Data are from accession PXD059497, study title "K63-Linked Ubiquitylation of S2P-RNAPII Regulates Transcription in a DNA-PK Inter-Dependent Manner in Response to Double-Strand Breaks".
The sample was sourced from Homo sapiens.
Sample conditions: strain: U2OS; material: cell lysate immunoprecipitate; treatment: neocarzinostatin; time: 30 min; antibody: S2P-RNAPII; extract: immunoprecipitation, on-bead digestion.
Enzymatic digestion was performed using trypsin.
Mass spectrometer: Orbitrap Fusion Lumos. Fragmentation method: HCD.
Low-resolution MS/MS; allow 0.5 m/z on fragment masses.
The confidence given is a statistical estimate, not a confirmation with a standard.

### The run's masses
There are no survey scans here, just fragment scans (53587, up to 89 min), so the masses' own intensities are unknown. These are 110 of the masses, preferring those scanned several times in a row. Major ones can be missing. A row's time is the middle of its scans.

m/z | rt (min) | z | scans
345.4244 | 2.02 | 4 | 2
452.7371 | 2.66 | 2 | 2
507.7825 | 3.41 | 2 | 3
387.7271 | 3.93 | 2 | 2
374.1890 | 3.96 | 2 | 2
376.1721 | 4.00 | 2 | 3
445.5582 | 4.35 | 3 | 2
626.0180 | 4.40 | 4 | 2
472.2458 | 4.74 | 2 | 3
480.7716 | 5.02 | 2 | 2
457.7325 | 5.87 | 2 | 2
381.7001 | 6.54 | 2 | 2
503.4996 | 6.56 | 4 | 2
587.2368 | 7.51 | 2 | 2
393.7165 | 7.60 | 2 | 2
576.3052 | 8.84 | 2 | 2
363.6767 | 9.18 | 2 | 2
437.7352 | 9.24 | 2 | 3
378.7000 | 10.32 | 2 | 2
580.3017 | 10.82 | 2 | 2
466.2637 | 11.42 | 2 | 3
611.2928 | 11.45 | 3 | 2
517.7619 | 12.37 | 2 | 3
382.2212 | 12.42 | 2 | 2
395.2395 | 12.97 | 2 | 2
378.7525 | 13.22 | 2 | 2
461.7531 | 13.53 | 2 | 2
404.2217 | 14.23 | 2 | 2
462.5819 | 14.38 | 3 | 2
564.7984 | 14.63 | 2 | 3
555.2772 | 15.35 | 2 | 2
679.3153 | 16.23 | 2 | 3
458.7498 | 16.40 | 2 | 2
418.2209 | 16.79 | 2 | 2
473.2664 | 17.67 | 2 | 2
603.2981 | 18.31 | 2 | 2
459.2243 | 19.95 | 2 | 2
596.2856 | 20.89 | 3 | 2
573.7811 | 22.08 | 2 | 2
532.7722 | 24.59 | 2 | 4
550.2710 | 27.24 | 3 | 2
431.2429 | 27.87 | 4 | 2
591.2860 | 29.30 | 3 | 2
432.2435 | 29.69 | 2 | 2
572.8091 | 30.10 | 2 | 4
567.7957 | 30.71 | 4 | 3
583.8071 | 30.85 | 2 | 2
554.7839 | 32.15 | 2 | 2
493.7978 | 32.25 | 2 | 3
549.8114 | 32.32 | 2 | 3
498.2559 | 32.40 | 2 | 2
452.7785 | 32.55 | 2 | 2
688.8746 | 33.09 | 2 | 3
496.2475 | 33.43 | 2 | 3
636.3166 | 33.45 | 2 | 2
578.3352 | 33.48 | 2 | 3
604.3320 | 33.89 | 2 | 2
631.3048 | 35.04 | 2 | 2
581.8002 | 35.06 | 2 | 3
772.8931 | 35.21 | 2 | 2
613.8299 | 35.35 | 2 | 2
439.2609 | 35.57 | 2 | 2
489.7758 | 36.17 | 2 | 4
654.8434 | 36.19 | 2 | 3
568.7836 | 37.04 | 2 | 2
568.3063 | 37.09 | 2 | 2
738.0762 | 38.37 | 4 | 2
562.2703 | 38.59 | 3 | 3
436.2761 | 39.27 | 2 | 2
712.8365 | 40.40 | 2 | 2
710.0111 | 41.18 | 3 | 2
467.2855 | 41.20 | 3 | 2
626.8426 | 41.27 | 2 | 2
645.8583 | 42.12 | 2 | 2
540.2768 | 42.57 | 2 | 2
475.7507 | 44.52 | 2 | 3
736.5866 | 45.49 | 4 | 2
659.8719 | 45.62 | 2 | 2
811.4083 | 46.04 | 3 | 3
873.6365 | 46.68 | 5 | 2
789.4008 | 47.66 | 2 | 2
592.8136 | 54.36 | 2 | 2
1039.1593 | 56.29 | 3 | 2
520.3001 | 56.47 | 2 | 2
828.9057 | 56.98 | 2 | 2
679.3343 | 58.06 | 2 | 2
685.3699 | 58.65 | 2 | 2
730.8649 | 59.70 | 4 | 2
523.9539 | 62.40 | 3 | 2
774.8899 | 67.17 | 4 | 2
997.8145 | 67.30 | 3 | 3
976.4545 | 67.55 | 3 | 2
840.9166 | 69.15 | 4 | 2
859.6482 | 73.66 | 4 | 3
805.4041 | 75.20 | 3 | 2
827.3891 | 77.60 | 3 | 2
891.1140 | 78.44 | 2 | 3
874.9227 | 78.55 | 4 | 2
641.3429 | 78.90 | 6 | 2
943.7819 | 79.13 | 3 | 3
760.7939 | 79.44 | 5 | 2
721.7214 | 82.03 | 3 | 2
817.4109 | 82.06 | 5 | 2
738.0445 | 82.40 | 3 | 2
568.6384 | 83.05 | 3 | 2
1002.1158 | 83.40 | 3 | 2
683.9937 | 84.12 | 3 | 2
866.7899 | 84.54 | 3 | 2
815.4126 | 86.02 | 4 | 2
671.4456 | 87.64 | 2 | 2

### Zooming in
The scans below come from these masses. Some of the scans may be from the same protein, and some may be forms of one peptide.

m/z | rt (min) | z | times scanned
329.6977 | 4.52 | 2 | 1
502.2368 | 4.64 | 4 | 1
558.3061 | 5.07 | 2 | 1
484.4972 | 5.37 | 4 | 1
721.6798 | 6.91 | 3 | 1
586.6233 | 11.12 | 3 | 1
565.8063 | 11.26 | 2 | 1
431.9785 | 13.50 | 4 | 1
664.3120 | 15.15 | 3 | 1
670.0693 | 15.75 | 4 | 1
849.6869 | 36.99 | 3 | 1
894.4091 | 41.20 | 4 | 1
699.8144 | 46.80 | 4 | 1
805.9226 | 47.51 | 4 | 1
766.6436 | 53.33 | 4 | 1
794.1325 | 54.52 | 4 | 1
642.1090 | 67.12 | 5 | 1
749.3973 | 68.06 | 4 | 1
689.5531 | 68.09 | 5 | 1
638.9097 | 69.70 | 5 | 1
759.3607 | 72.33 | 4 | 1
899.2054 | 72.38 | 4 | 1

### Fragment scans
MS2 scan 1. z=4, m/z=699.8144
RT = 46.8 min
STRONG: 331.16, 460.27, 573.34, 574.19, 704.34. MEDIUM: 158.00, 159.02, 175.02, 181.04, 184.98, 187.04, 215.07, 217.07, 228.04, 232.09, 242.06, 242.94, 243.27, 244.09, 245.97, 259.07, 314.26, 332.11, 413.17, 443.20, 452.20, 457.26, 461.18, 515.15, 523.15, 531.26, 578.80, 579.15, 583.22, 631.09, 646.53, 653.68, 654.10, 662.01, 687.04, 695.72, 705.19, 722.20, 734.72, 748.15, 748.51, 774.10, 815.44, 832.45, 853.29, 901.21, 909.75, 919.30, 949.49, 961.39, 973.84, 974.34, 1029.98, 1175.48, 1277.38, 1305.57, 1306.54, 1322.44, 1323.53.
Fragment matches: imm(W) 159.02; y(1) 175.02; y(2)-NH3 215.07; a(2) 217.07; y(2) 232.09; y(3) 331.16; y(4)-NH3 443.20; y(4) 460.27; y(4) iso1 461.18; b(8) 2+ 523.15; y(5) 573.34; y(5) iso1 574.19; b(5) 631.09; y(6) 704.34; y(6) iso1 705.19; y(7) 832.45; y(8) 961.39; b(15)-H2O 2+ 973.84; b(10) 1305.57; b(10) iso1 1306.54
Interpretation: EDETRYHNEMKSWEEQMIEVGR
Conf.: 0.99
Protein: Transcription factor A, mitochondrial (TFAM, Q00059)

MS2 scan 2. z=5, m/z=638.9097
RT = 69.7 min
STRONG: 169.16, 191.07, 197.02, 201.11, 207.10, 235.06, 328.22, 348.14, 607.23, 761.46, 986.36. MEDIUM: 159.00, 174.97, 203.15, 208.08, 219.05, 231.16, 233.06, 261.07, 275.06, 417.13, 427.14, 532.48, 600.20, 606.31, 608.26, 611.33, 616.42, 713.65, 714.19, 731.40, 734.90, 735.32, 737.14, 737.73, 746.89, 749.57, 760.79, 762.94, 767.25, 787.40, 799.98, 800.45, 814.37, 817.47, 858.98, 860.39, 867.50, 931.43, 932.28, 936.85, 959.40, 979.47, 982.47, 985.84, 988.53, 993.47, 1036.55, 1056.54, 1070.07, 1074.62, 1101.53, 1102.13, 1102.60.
Fragment matches: a(2) 207.10; b(2) 235.06; b(3) 348.14; b(4)-H2O 417.13; y(10) 2+ 606.31; y(5) 616.42; y(6) 731.40; y(21) 3+ 799.98; y(7) 860.39; b(16) 2+ 867.50; y(16) 2+ 936.85; y(8) 959.40; y(17) 2+ 985.84; y(9)-H2O 1056.54; y(9) 1074.62
Interpretation: SFISMEVPVMVVNGKDDMHDVEDELAKR
Conf.: 0.99
Protein: Gamma-adducin (ADD3, Q9UEY8)

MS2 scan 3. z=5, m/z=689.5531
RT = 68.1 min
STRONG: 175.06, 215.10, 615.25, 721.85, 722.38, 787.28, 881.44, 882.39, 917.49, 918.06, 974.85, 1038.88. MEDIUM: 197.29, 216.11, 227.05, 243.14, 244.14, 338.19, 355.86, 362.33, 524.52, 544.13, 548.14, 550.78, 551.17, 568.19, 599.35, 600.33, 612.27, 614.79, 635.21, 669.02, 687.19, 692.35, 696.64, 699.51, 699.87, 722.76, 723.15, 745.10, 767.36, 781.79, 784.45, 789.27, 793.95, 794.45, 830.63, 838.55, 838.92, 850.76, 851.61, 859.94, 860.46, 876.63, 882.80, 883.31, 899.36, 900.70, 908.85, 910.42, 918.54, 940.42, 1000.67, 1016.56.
Fragment matches: y(1) 175.06; b(2) 227.05; y(9) 2+ 550.78; y(15) 3+ 612.27; y(10) 2+ 614.79; y(12) 2+ 721.85; b(7)-H2O 767.36; y(14) 2+ 859.94; b(8) 899.36; y(15) 2+ 917.49; y(17) 2+ 1038.88
Interpretation: EPSLRDSNPEEIEIDFETLKPSTLRELER selected as M+1
Conf.: 0.90
Protein: Bromodomain-containing protein 2 (BRD2, P25440)

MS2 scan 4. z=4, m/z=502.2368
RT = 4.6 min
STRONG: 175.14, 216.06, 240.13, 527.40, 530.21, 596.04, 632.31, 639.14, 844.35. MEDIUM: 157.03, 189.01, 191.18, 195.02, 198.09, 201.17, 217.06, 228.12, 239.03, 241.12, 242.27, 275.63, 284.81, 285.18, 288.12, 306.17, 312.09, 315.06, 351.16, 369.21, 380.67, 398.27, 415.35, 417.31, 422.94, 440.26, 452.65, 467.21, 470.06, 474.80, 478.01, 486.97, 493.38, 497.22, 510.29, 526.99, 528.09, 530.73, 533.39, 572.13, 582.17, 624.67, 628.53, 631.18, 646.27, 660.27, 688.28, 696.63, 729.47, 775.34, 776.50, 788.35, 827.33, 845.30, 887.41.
Fragment matches: y(1) 175.14; y(2) 312.09; b(3)-NH3 369.21; y(7) 2+ 422.94; y(3) 440.26; y(8) 2+ 486.97; y(4)-NH3 510.29; y(4) 527.40; y(9) 2+ 530.21; b(10) 2+ 582.17; y(10) 2+ 596.04; y(5) 628.53; y(11) 2+ or b(11) 2+ 639.14; y(6) or b(6) 729.47; y(7) 844.35; y(7) iso1 845.30
Interpretation: QKEEVDSMSKDTTSQHR
Conf.: 0.99
Protein: PHD finger protein 3 (PHF3, Q92576)

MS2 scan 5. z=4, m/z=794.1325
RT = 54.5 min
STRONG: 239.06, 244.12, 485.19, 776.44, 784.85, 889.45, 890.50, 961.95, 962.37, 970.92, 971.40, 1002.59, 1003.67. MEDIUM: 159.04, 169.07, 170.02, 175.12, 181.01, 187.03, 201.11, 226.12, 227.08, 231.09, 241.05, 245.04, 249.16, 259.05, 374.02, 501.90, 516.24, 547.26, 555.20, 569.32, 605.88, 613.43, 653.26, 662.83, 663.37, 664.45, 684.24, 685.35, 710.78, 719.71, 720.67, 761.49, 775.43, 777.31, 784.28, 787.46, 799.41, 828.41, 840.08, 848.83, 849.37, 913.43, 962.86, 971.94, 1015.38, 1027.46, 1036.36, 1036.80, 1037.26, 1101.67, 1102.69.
Fragment matches: y(2)-H2O 226.12; b(2) 239.06; y(2) 244.12; b(4) 485.19; y(8) 2+ 501.90; b(10) 2+ 555.20; b(11) 2+ 605.88; y(5) 613.43; b(13)-H2O 2+ 710.78; b(13) 2+ 719.71; b(14)-H2O 2+ 775.43; y(6) 776.44; y(6) iso1 777.31; b(14) 2+ 784.28; b(15) 2+ 849.37; y(7) 889.45; y(7) iso1 890.50; b(16) 2+ 913.43; b(17)-H2O 2+ 961.95; b(17) 2+ 971.40; y(8) 1002.59; y(8) iso1 1003.67; b(18)-H2O 2+ 1027.46; b(18) 2+ 1036.36; y(9) 1101.67; y(9) iso1 1102.69
Interpretation: HTMDGPRQDATLDEEEDMVIIYNRVPK selected as M+1
Conf.: 0.99
Protein: Heparan sulfate 2-O-sulfotransferase 1 (HS2ST1, Q7LGA3)

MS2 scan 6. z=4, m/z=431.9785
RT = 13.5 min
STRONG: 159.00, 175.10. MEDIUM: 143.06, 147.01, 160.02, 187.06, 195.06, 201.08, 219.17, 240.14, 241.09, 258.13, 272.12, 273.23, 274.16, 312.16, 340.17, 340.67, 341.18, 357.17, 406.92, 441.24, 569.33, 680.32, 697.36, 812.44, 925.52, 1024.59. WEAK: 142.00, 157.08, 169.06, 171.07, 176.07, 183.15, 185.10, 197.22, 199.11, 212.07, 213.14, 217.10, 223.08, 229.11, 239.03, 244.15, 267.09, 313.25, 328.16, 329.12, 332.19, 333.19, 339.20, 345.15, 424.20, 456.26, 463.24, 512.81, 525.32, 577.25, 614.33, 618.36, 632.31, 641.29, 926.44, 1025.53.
Fragment matches: a(2) 159.00; b(2)-H2O 169.06; y(1) 175.10; b(2) 187.06; b(3)-H2O 240.14; b(3) 258.13; y(2) 312.16; b(4) 345.15; y(6) 2+ 406.92; y(3)-NH3 424.20; y(3) 441.24; y(7) 2+ 463.24; y(8) 2+ 512.81; y(4) 569.33; y(10) 2+ 641.29; y(5)-NH3 680.32; y(5) 697.36; y(6) 812.44; y(7) 925.52; y(7) iso1 926.44; y(8) 1024.59; y(8) iso1 1025.53
Interpretation: DAASVEKVLDQKEHR
Conf.: 0.99
Protein: Heterogeneous nuclear ribonucleoprotein A/B (HNRNPAB, Q99729)

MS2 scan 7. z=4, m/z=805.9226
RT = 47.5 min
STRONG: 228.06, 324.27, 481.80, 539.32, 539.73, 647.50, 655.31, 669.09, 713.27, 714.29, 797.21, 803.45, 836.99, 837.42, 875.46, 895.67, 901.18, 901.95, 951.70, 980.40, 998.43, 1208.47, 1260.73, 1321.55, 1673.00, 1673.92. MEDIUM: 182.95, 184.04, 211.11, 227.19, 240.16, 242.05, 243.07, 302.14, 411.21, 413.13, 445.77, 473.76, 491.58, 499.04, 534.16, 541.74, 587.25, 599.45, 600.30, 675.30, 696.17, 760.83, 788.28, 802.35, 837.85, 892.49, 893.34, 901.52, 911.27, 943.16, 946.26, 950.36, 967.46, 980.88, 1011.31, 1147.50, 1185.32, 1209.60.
Fragment matches: b(3)-H2O or y(2)-H2O 228.06; y(6) 2+ 324.27; y(5) 534.16; b(6) 599.45; y(6) 647.50; b(7)-NH3 696.17; b(7) 713.27; y(14) 2+ 788.28; y(15) 2+ 837.42; b(9)-H2O 893.34; y(16) 2+ 901.18; b(9) 911.27; y(17) 2+ 950.36; b(19) 2+ 980.88; b(10) 998.43; y(10) 1147.50; b(12) 1208.47; b(12) iso1 1209.60; y(11) 1260.73; b(13) 1321.55; y(15) 1673.00
Interpretation: TGSDHTNPTSPLLVKPSDLLEENKINSSVK
Conf.: 0.90
Protein: RalBP1-associated Eps domain-containing protein 1 (REPS1, Q96D71)

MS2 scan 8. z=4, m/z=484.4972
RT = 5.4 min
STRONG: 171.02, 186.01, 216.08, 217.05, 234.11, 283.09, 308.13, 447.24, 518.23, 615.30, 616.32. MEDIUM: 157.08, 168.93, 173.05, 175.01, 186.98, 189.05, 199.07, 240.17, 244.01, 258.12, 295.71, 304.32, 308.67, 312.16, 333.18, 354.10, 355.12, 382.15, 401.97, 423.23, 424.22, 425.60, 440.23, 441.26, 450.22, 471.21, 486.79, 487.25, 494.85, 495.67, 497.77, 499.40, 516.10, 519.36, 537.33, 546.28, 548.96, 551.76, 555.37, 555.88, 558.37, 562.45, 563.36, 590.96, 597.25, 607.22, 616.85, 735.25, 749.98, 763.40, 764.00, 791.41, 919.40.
Fragment matches: a(2) 189.05; b(2)-H2O 199.07; b(2) 217.05; y(2) 234.11; y(6) 2+ 308.13; y(3) 333.18; y(9) 2+ 423.23; y(4) 447.24; y(5) 518.23; y(5) iso1 519.36; b(10) 2+ 546.28; y(6) 615.30; b(8) 919.40
Interpretation: TDSKTEEKTAASAPANVSK
Conf.: 0.99
Protein: RalBP1-associated Eps domain-containing protein 1 (REPS1, Q96D71)

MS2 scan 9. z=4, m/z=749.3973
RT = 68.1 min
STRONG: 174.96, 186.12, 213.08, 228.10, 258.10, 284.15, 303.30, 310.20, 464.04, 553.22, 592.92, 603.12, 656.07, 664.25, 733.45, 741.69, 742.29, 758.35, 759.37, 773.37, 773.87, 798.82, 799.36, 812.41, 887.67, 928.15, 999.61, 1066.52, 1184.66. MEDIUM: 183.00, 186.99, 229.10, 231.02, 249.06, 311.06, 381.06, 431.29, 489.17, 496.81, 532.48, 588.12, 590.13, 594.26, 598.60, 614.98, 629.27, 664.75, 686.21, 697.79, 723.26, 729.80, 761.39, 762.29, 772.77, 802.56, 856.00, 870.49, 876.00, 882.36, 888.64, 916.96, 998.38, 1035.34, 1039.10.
Fragment matches: y(1) 174.96; y(4) 489.17; y(18) 3+ 656.07; y(14) 2+ 741.69; y(25) 3+ 870.49; b(24) 2+ 1184.66
Interpretation: QAGKSVGVVTTTRVQHASPAGTYAHTVNR selected as M+1
Conf.: 0.25
Protein: Intestinal-type alkaline phosphatase (ALPI, P09923), if the peptide is right

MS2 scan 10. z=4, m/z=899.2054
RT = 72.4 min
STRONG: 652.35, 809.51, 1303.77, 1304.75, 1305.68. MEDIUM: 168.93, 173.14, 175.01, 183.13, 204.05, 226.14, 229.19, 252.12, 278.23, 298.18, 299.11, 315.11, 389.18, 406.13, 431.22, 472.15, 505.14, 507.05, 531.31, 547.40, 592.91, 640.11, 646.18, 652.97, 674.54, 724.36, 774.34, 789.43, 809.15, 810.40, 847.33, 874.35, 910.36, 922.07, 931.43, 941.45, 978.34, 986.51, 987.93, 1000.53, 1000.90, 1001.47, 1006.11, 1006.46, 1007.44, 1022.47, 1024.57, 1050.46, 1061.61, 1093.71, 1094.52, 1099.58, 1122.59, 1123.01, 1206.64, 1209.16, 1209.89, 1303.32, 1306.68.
Fragment matches: y(1) 175.01; y(4) 505.14; y(9) 2+ 547.40; b(12) 2+ 640.11; y(11) 2+ 652.35; b(7) 809.51; b(18) 2+ 987.93; y(8) 1006.46; y(8) iso1 1007.44; a(10) 1050.46; y(9) 1093.71; y(19) 2+ 1122.59; y(10) 1206.64; y(11) 1303.77; y(11) iso1 1304.75
Interpretation: HKSDVEIPATVTAFSFEDDTVPLSPLKYMAQR selected as M+1
Conf.: 0.90
Protein: Gamma-adducin (ADD3, Q9UEY8)

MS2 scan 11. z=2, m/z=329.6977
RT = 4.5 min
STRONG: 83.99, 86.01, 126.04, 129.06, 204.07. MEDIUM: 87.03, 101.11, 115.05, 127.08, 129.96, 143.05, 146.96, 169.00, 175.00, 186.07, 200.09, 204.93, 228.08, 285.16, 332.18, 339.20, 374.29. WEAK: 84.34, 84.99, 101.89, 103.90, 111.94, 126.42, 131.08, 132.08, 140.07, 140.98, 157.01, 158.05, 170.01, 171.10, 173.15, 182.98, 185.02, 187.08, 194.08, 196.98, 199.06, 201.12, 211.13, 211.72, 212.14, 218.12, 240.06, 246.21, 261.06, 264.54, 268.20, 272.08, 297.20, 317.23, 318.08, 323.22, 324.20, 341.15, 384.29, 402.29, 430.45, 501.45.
Fragment matches: y(1)-H2O 129.06; a(2) 143.05; y(1) 146.96; b(2) 171.10; y(2)-H2O 186.07; a(3) 200.09; y(2) 204.07; b(3) 228.08; y(3) 261.06; b(4) 285.16; y(4) 374.29
Interpretation: LGGGLGGK
Conf.: 0.75
Runners-up: QVGVAGK (confidence 0.05)
Different peptides fit this precursor.

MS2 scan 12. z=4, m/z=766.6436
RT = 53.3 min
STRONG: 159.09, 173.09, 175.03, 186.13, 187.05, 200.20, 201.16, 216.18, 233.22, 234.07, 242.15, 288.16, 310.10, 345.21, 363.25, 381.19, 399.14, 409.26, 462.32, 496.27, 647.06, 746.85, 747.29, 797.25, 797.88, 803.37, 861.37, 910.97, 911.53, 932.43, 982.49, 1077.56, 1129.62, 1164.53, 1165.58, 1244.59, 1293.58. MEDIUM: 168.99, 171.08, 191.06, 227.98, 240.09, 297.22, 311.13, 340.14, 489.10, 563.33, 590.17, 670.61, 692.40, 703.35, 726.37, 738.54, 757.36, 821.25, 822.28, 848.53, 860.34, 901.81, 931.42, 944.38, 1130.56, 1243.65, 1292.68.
Fragment matches: b(2)-NH3 168.99; b(2) 186.13; y(2) 234.07; y(3) 363.25; y(4) 462.32; y(5) 563.33; y(6) 692.40; y(14) 2+ 803.37; y(7) 821.25; y(15) 2+ 860.34; y(16) 2+ 910.97; y(8)-H2O 931.42; b(10) 982.49; y(9) 1077.56; b(11) 1129.62; b(11) iso1 1130.56; y(10) 1164.53; y(11) 1292.68
Interpretation: GKPPDVSTEAFLTNLSIQSKQEETVESK selected as M+1
Conf.: 0.99
Protein: PHD finger protein 3 (PHF3, Q92576)

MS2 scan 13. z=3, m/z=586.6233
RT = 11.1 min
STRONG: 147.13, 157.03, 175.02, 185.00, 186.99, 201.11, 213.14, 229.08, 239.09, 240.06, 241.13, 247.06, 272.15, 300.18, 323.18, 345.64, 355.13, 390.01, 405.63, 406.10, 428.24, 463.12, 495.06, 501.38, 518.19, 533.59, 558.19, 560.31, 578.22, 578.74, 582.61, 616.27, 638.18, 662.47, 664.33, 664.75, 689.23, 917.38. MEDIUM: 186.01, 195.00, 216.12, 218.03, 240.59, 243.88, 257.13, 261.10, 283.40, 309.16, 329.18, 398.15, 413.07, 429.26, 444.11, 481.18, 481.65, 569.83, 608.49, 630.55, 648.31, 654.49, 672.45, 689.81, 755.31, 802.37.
Fragment matches: y(1) 147.13; b(4) 2+ 216.12; b(2) 247.06; y(2) 261.10; y(3) 390.01; b(4)-H2O 413.07; b(9) 2+ 495.06; y(4) 518.19; y(11) 2+ 616.27; y(12) 2+ 664.75
Interpretation: MDLAPSKDMGPPKENK
Conf.: 0.75
Protein: Microtubule-associated protein 4 (MAP4, P27816), if the peptide is right

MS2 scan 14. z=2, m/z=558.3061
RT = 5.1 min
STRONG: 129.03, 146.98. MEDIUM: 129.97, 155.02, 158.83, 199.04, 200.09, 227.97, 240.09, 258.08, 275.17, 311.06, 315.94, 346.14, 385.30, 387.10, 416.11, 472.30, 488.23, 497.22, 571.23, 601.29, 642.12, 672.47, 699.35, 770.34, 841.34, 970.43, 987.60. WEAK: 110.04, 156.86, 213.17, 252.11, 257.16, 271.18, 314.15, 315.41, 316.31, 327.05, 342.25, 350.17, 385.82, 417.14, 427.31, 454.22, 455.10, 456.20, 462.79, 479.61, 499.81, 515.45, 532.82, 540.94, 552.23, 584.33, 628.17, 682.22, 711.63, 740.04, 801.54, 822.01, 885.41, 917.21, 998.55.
Fragment matches: y(1)-H2O 129.03; y(1) 146.98; b(2) 200.09; y(2)-H2O 257.16; b(3) 271.18; y(2) 275.17; y(3) 346.14; b(5)-NH3 454.22; b(6) 584.33; b(7)-NH3 682.22; b(7) or y(7)-NH3 699.35; b(8) 770.34; b(9) 841.34; y(10)-NH3 970.43; y(10) 987.60
Interpretation: QAAEALDAAKK
Conf.: 0.99
Protein: Intestinal-type alkaline phosphatase (ALPI, P09923)

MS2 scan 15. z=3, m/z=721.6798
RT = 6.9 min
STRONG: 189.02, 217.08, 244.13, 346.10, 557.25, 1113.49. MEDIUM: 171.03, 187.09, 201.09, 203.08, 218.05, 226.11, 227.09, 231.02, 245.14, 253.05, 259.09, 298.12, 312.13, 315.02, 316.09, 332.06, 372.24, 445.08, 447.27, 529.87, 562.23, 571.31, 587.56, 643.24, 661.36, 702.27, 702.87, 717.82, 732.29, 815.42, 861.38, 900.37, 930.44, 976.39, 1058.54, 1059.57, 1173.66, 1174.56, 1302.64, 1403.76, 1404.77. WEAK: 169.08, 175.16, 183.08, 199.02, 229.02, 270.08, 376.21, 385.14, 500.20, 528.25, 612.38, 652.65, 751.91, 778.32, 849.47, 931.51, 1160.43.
Fragment matches: a(2) 189.02; b(2)-H2O 199.02; b(2) 217.08; y(2)-H2O 226.11; y(2) 244.13; b(3)-H2O 298.12; b(3) 316.09; y(3) 372.24; b(4)-H2O 385.14; y(4) 500.20; y(10) 2+ 529.87; y(5) 571.31; y(11) 2+ 587.56; b(6)-H2O 643.24; b(6) 661.36; y(13) 2+ 702.27; a(7) 732.29; y(14) 2+ 751.91; b(8) 861.38; y(8) 900.37; y(10) 1058.54; y(10) iso1 1059.57; y(11) 1173.66; y(11) iso1 1174.56; y(12) 1302.64; y(13) 1403.76; y(13) iso1 1404.77
Interpretation: SEVSEEVTEN[+0.9840]GTEEAAKKPK
Conf.: 0.98
Protein: DNA-directed RNA polymerase I subunit RPA43 (POLR1F, Q3B726)

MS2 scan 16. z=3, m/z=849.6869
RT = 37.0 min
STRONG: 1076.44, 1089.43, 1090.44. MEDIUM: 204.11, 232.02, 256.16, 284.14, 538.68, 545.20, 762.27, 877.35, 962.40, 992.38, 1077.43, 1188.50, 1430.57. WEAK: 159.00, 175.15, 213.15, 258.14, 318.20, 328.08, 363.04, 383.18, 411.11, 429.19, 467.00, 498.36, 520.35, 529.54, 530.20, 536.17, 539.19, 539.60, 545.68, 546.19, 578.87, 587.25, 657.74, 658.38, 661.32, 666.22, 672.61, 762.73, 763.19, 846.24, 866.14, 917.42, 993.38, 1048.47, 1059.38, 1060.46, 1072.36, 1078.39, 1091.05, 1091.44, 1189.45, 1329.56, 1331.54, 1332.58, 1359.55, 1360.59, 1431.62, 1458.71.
Fragment matches: imm(W) 159.00; y(1) 175.15; a(2) 204.11; b(2) 232.02; y(2)-NH3 318.20; b(3) 363.04; y(3) 498.36; b(5)-H2O 530.20; b(9) 2+ 538.68; y(8) 2+ 545.20; b(10) 2+ 587.25; y(4) 661.32; y(5) 762.27; y(6) 877.35; b(8) 962.40; y(7) 992.38; y(7) iso1 993.38; a(9) 1048.47; b(9)-NH3 1059.38; b(9)-NH3 iso1 1060.46; b(9) 1076.44; b(9) iso1 1077.43; y(8) 1089.43; y(8) iso1 1090.44; y(9) 1188.50; y(9) iso1 1189.45; b(11) 1359.55; b(11) iso1 1360.59; b(12) 1458.71
Interpretation: C[+57.0215]AMNAREENPWVPDDTYYC[+57.0215]R
Conf.: 0.99
Protein: Mediator of RNA polymerase II transcription subunit 23 (MED23, Q9ULK4)

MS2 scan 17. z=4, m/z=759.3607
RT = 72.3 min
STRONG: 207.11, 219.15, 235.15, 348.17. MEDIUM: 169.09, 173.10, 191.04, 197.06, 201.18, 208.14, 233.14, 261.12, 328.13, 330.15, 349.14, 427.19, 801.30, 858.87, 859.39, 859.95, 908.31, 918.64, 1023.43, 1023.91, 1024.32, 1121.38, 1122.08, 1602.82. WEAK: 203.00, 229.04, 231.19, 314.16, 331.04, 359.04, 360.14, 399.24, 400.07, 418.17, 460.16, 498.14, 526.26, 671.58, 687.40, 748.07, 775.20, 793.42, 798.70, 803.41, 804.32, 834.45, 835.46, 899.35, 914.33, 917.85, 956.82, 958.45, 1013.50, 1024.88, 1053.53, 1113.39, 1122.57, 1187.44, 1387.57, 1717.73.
Relative to scan 2, this peptide measures about 156.10 Da lighter. Recurring here: scan 2's b(2) and b(3). Moved by the same mass: scan 2's y(5) to 460.16 (y(4) here), y(8) to 803.41 (y(7) here), y(9) to 918.64 (y(8) here).
Fragment matches: y(2)-NH3 201.18; a(2) 207.11; b(2) 235.15; y(3)-NH3 314.16; b(3)-H2O 330.15; b(3) 348.17; y(4) 460.16; y(6)-NH3 687.40; y(7) 803.41; b(23) 3+ or b(16)-NH3 2+ 859.39; y(16) 2+ 908.31; y(8) 918.64; y(18) 2+ 1023.43; b(10) or y(20) 2+ 1121.38
Interpretation: SFISMEVPVMVVNGKDDMHDVEDELAK
Conf.: 0.90
Protein: Gamma-adducin (ADD3, Q9UEY8)

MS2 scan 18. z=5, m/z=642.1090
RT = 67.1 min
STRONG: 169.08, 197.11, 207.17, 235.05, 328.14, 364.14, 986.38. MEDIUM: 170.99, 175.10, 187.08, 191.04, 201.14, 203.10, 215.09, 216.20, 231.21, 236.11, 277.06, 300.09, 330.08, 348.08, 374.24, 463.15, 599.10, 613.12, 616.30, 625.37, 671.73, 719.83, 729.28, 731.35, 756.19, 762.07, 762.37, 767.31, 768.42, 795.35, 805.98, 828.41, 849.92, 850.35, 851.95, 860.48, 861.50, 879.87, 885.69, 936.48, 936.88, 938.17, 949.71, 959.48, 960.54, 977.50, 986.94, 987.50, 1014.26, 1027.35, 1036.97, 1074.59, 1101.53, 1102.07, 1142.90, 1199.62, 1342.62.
Against scan 2, this peptide measures about 16.00 Da heavier. Recurring here: scan 2's b(2), b(3), y(5), y(6), y(7), y(8), y(9) and y(16) 2+.
Fragment matches: y(1) 175.10; a(2) 207.17; b(2) 235.05; b(3)-H2O 330.08; b(3) 348.08; y(3) 374.24; y(5) 616.30; y(12) 2+ 729.28; y(6) 731.35; y(7) 860.48; y(15) 2+ 879.87; y(16) 2+ 936.48; y(8) 959.48; y(8) iso1 960.54; y(17) 2+ 986.38; y(9) 1074.59; y(11) 1342.62
Interpretation: SFISMEVPVM[+15.9949]VVNGKDDMHDVEDELAKR
Conf.: 0.50
Runners-up: SFISM[+15.9949]EVPVMVVNGKDDMHDVEDELAKR (confidence 0.45)
The doubt is over which residue is modified.
Protein: Gamma-adducin (ADD3, Q9UEY8)

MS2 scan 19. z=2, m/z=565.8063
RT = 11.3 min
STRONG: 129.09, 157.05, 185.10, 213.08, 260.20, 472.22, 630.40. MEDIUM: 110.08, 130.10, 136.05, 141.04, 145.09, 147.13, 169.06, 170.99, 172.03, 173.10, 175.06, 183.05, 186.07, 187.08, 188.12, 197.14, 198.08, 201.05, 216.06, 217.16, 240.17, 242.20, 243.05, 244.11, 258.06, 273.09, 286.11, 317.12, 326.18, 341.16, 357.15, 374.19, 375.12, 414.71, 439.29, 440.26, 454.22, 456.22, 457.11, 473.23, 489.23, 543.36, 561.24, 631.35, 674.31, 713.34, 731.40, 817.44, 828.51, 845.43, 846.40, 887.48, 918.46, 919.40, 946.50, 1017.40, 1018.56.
Fragment matches: y(1)-H2O 129.09; y(1) 147.13; a(2) 157.05; b(2) 185.10; y(2)-H2O 242.20; y(2) 260.20; b(3) 286.11; y(4) 472.22; y(4) iso1 473.23; y(5) 543.36; y(6) 630.40; y(6) iso1 631.35; y(7) 731.40; y(8) 845.43; y(8) iso1 846.40; y(9) 946.50; y(10) 1017.40
Interpretation: LATNTSAPDLK
Conf.: 0.99
Protein: Microtubule-associated protein 4 (MAP4, P27816)

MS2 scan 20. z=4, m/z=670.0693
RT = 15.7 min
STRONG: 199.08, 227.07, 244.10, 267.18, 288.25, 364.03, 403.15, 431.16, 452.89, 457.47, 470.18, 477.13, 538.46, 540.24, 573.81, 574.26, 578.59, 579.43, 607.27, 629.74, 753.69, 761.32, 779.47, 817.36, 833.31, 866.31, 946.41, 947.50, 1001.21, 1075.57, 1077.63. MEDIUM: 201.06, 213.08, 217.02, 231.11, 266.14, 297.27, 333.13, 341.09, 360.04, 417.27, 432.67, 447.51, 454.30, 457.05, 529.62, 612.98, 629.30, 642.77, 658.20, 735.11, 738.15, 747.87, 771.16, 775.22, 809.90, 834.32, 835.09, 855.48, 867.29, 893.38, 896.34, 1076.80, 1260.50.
Fragment matches: y(2) 333.13; y(7) 2+ 454.30; b(4) 477.13; y(9) 2+ 538.46; y(10) 2+ 573.81; b(5) 574.26; y(13) 2+ 753.69; y(6) 779.47; b(8) 817.36; y(23) 3+ 855.48; y(15) 2+ 866.31; b(9) 946.41; b(9) iso1 947.50; y(9) 1075.57
Interpretation: LPEHPEGGEPEDDEAPAKGKFNWK
Conf.: 0.99
Protein: Cell growth-regulating nucleolar protein (LYAR, Q9NX58)

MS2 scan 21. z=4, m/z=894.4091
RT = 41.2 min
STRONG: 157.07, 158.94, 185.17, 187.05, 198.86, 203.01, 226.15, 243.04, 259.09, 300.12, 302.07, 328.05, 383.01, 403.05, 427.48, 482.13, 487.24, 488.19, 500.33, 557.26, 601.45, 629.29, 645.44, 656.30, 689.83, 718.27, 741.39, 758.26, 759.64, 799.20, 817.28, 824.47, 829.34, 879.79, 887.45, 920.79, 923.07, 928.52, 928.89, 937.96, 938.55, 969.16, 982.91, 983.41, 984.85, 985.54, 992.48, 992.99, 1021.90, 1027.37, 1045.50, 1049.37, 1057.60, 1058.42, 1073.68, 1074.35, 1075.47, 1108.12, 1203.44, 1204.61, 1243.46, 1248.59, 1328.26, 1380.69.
Fragment matches: a(2) 157.07; imm(W) 158.94; b(2) 185.17; b(3) 300.12; y(4) 500.33; y(5) 629.29; b(8) 817.28; y(7) 887.45; b(10)-H2O 1027.37; y(18) 2+ 1057.60; y(8) or b(20) 2+ 1073.68
Interpretation: LADDADDTPMEESALQNTNNAN[+0.9840]GIWEEEPKKK
Conf.: 0.60
Runners-up: LADDADDTPMEESALQNTNN[+0.9840]ANGIWEEEPKKK (confidence 0.10); LADDADDTPMEESALQNTN[+0.9840]NANGIWEEEPKKK (confidence 0.10)
The doubt is over which residue is modified.
Protein: DNA-directed RNA polymerase I subunit RPA43 (POLR1F, Q3B726), if the peptide is right

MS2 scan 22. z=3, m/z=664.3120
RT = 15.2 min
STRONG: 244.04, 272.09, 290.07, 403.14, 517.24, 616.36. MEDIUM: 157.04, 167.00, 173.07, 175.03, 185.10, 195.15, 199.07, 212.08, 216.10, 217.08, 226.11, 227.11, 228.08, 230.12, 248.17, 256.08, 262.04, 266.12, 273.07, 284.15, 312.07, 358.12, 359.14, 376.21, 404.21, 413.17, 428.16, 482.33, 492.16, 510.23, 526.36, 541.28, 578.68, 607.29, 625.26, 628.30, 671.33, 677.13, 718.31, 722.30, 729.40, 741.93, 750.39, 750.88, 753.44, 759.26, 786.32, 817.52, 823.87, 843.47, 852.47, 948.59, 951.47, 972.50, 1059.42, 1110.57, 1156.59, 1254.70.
Fragment matches: a(2) 262.04; y(2)-H2O 266.12; b(2)-H2O 272.09; y(2) 284.15; b(2) 290.07; b(3)-H2O 403.14; y(3) 413.17; b(4) 492.16; y(4) 526.36; y(5)-H2O 607.29; y(5) 625.26; y(11) 2+ 628.30; y(12) 2+ 671.33; y(14) 2+ 750.88; y(6) 753.44; y(7) 852.47; y(9) 1110.57; y(11) 1254.70
Interpretation: EC[+57.0215]MAGTSGSEEVKVLEHK
Conf.: 0.99
Protein: Kinectin (KTN1, Q86UP2)

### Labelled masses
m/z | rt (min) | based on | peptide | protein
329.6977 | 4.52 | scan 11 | LGGGLGGK (uncertain) | -
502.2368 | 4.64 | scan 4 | QKEEVDSMSKDTTSQHR | PHF3
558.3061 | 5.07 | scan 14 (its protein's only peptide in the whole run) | QAAEALDAAKK | ALPI (rests on one peptide)
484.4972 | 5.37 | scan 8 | TDSKTEEKTAASAPANVSK | REPS1
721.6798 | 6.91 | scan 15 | SEVSEEVTEN[+0.9840]GTEEAAKKPK | POLR1F
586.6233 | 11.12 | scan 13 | MDLAPSKDMGPPKENK (uncertain) | MAP4, if the peptide is right
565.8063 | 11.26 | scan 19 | LATNTSAPDLK | MAP4
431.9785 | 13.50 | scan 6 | DAASVEKVLDQKEHR | HNRNPAB
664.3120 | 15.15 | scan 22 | EC[+57.0215]MAGTSGSEEVKVLEHK | KTN1
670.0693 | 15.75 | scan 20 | LPEHPEGGEPEDDEAPAKGKFNWK | LYAR
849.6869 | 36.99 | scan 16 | C[+57.0215]AMNAREENPWVPDDTYYC[+57.0215]R | MED23
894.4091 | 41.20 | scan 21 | LADDADDTPMEESALQNTNNAN[+0.9840]GIWEEEPKKK (uncertain) | POLR1F, if the peptide is right
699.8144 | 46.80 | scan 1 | EDETRYHNEMKSWEEQMIEVGR | TFAM
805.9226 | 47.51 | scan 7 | TGSDHTNPTSPLLVKPSDLLEENKINSSVK | REPS1
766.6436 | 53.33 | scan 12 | GKPPDVSTEAFLTNLSIQSKQEETVESK selected as M+1 | PHF3
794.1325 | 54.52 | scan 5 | HTMDGPRQDATLDEEEDMVIIYNRVPK selected as M+1 | HS2ST1
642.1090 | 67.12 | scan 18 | SFISMEVPVM[+15.9949]VVNGKDDMHDVEDELAKR (site uncertain) | ADD3
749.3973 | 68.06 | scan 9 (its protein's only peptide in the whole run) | QAGKSVGVVTTTRVQHASPAGTYAHTVNR selected as M+1 (only a guess) | ALPI, if the peptide is right (rests on one peptide)
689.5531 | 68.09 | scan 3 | EPSLRDSNPEEIEIDFETLKPSTLRELER selected as M+1 | BRD2
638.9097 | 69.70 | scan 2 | SFISMEVPVMVVNGKDDMHDVEDELAKR | ADD3
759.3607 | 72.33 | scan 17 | SFISMEVPVMVVNGKDDMHDVEDELAK | ADD3
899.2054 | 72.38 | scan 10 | HKSDVEIPATVTAFSFEDDTVPLSPLKYMAQR selected as M+1 | ADD3

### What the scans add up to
- Scans 2, 10, 17 and 18: 3 peptides of Gamma-adducin (ADD3, Q9UEY8). These scans cover residues 400-431 and 618-645 of its 706 residues.
- Scans 4 and 12: 2 peptides of PHD finger protein 3 (PHF3, Q92576). These scans cover residues 1094-1110 and 1562-1589 of its 2039 residues.
- Scans 7 and 8: 2 peptides of RalBP1-associated Eps domain-containing protein 1 (REPS1, Q96D71). These scans cover residues 473-502 and 673-691 of its 796 residues.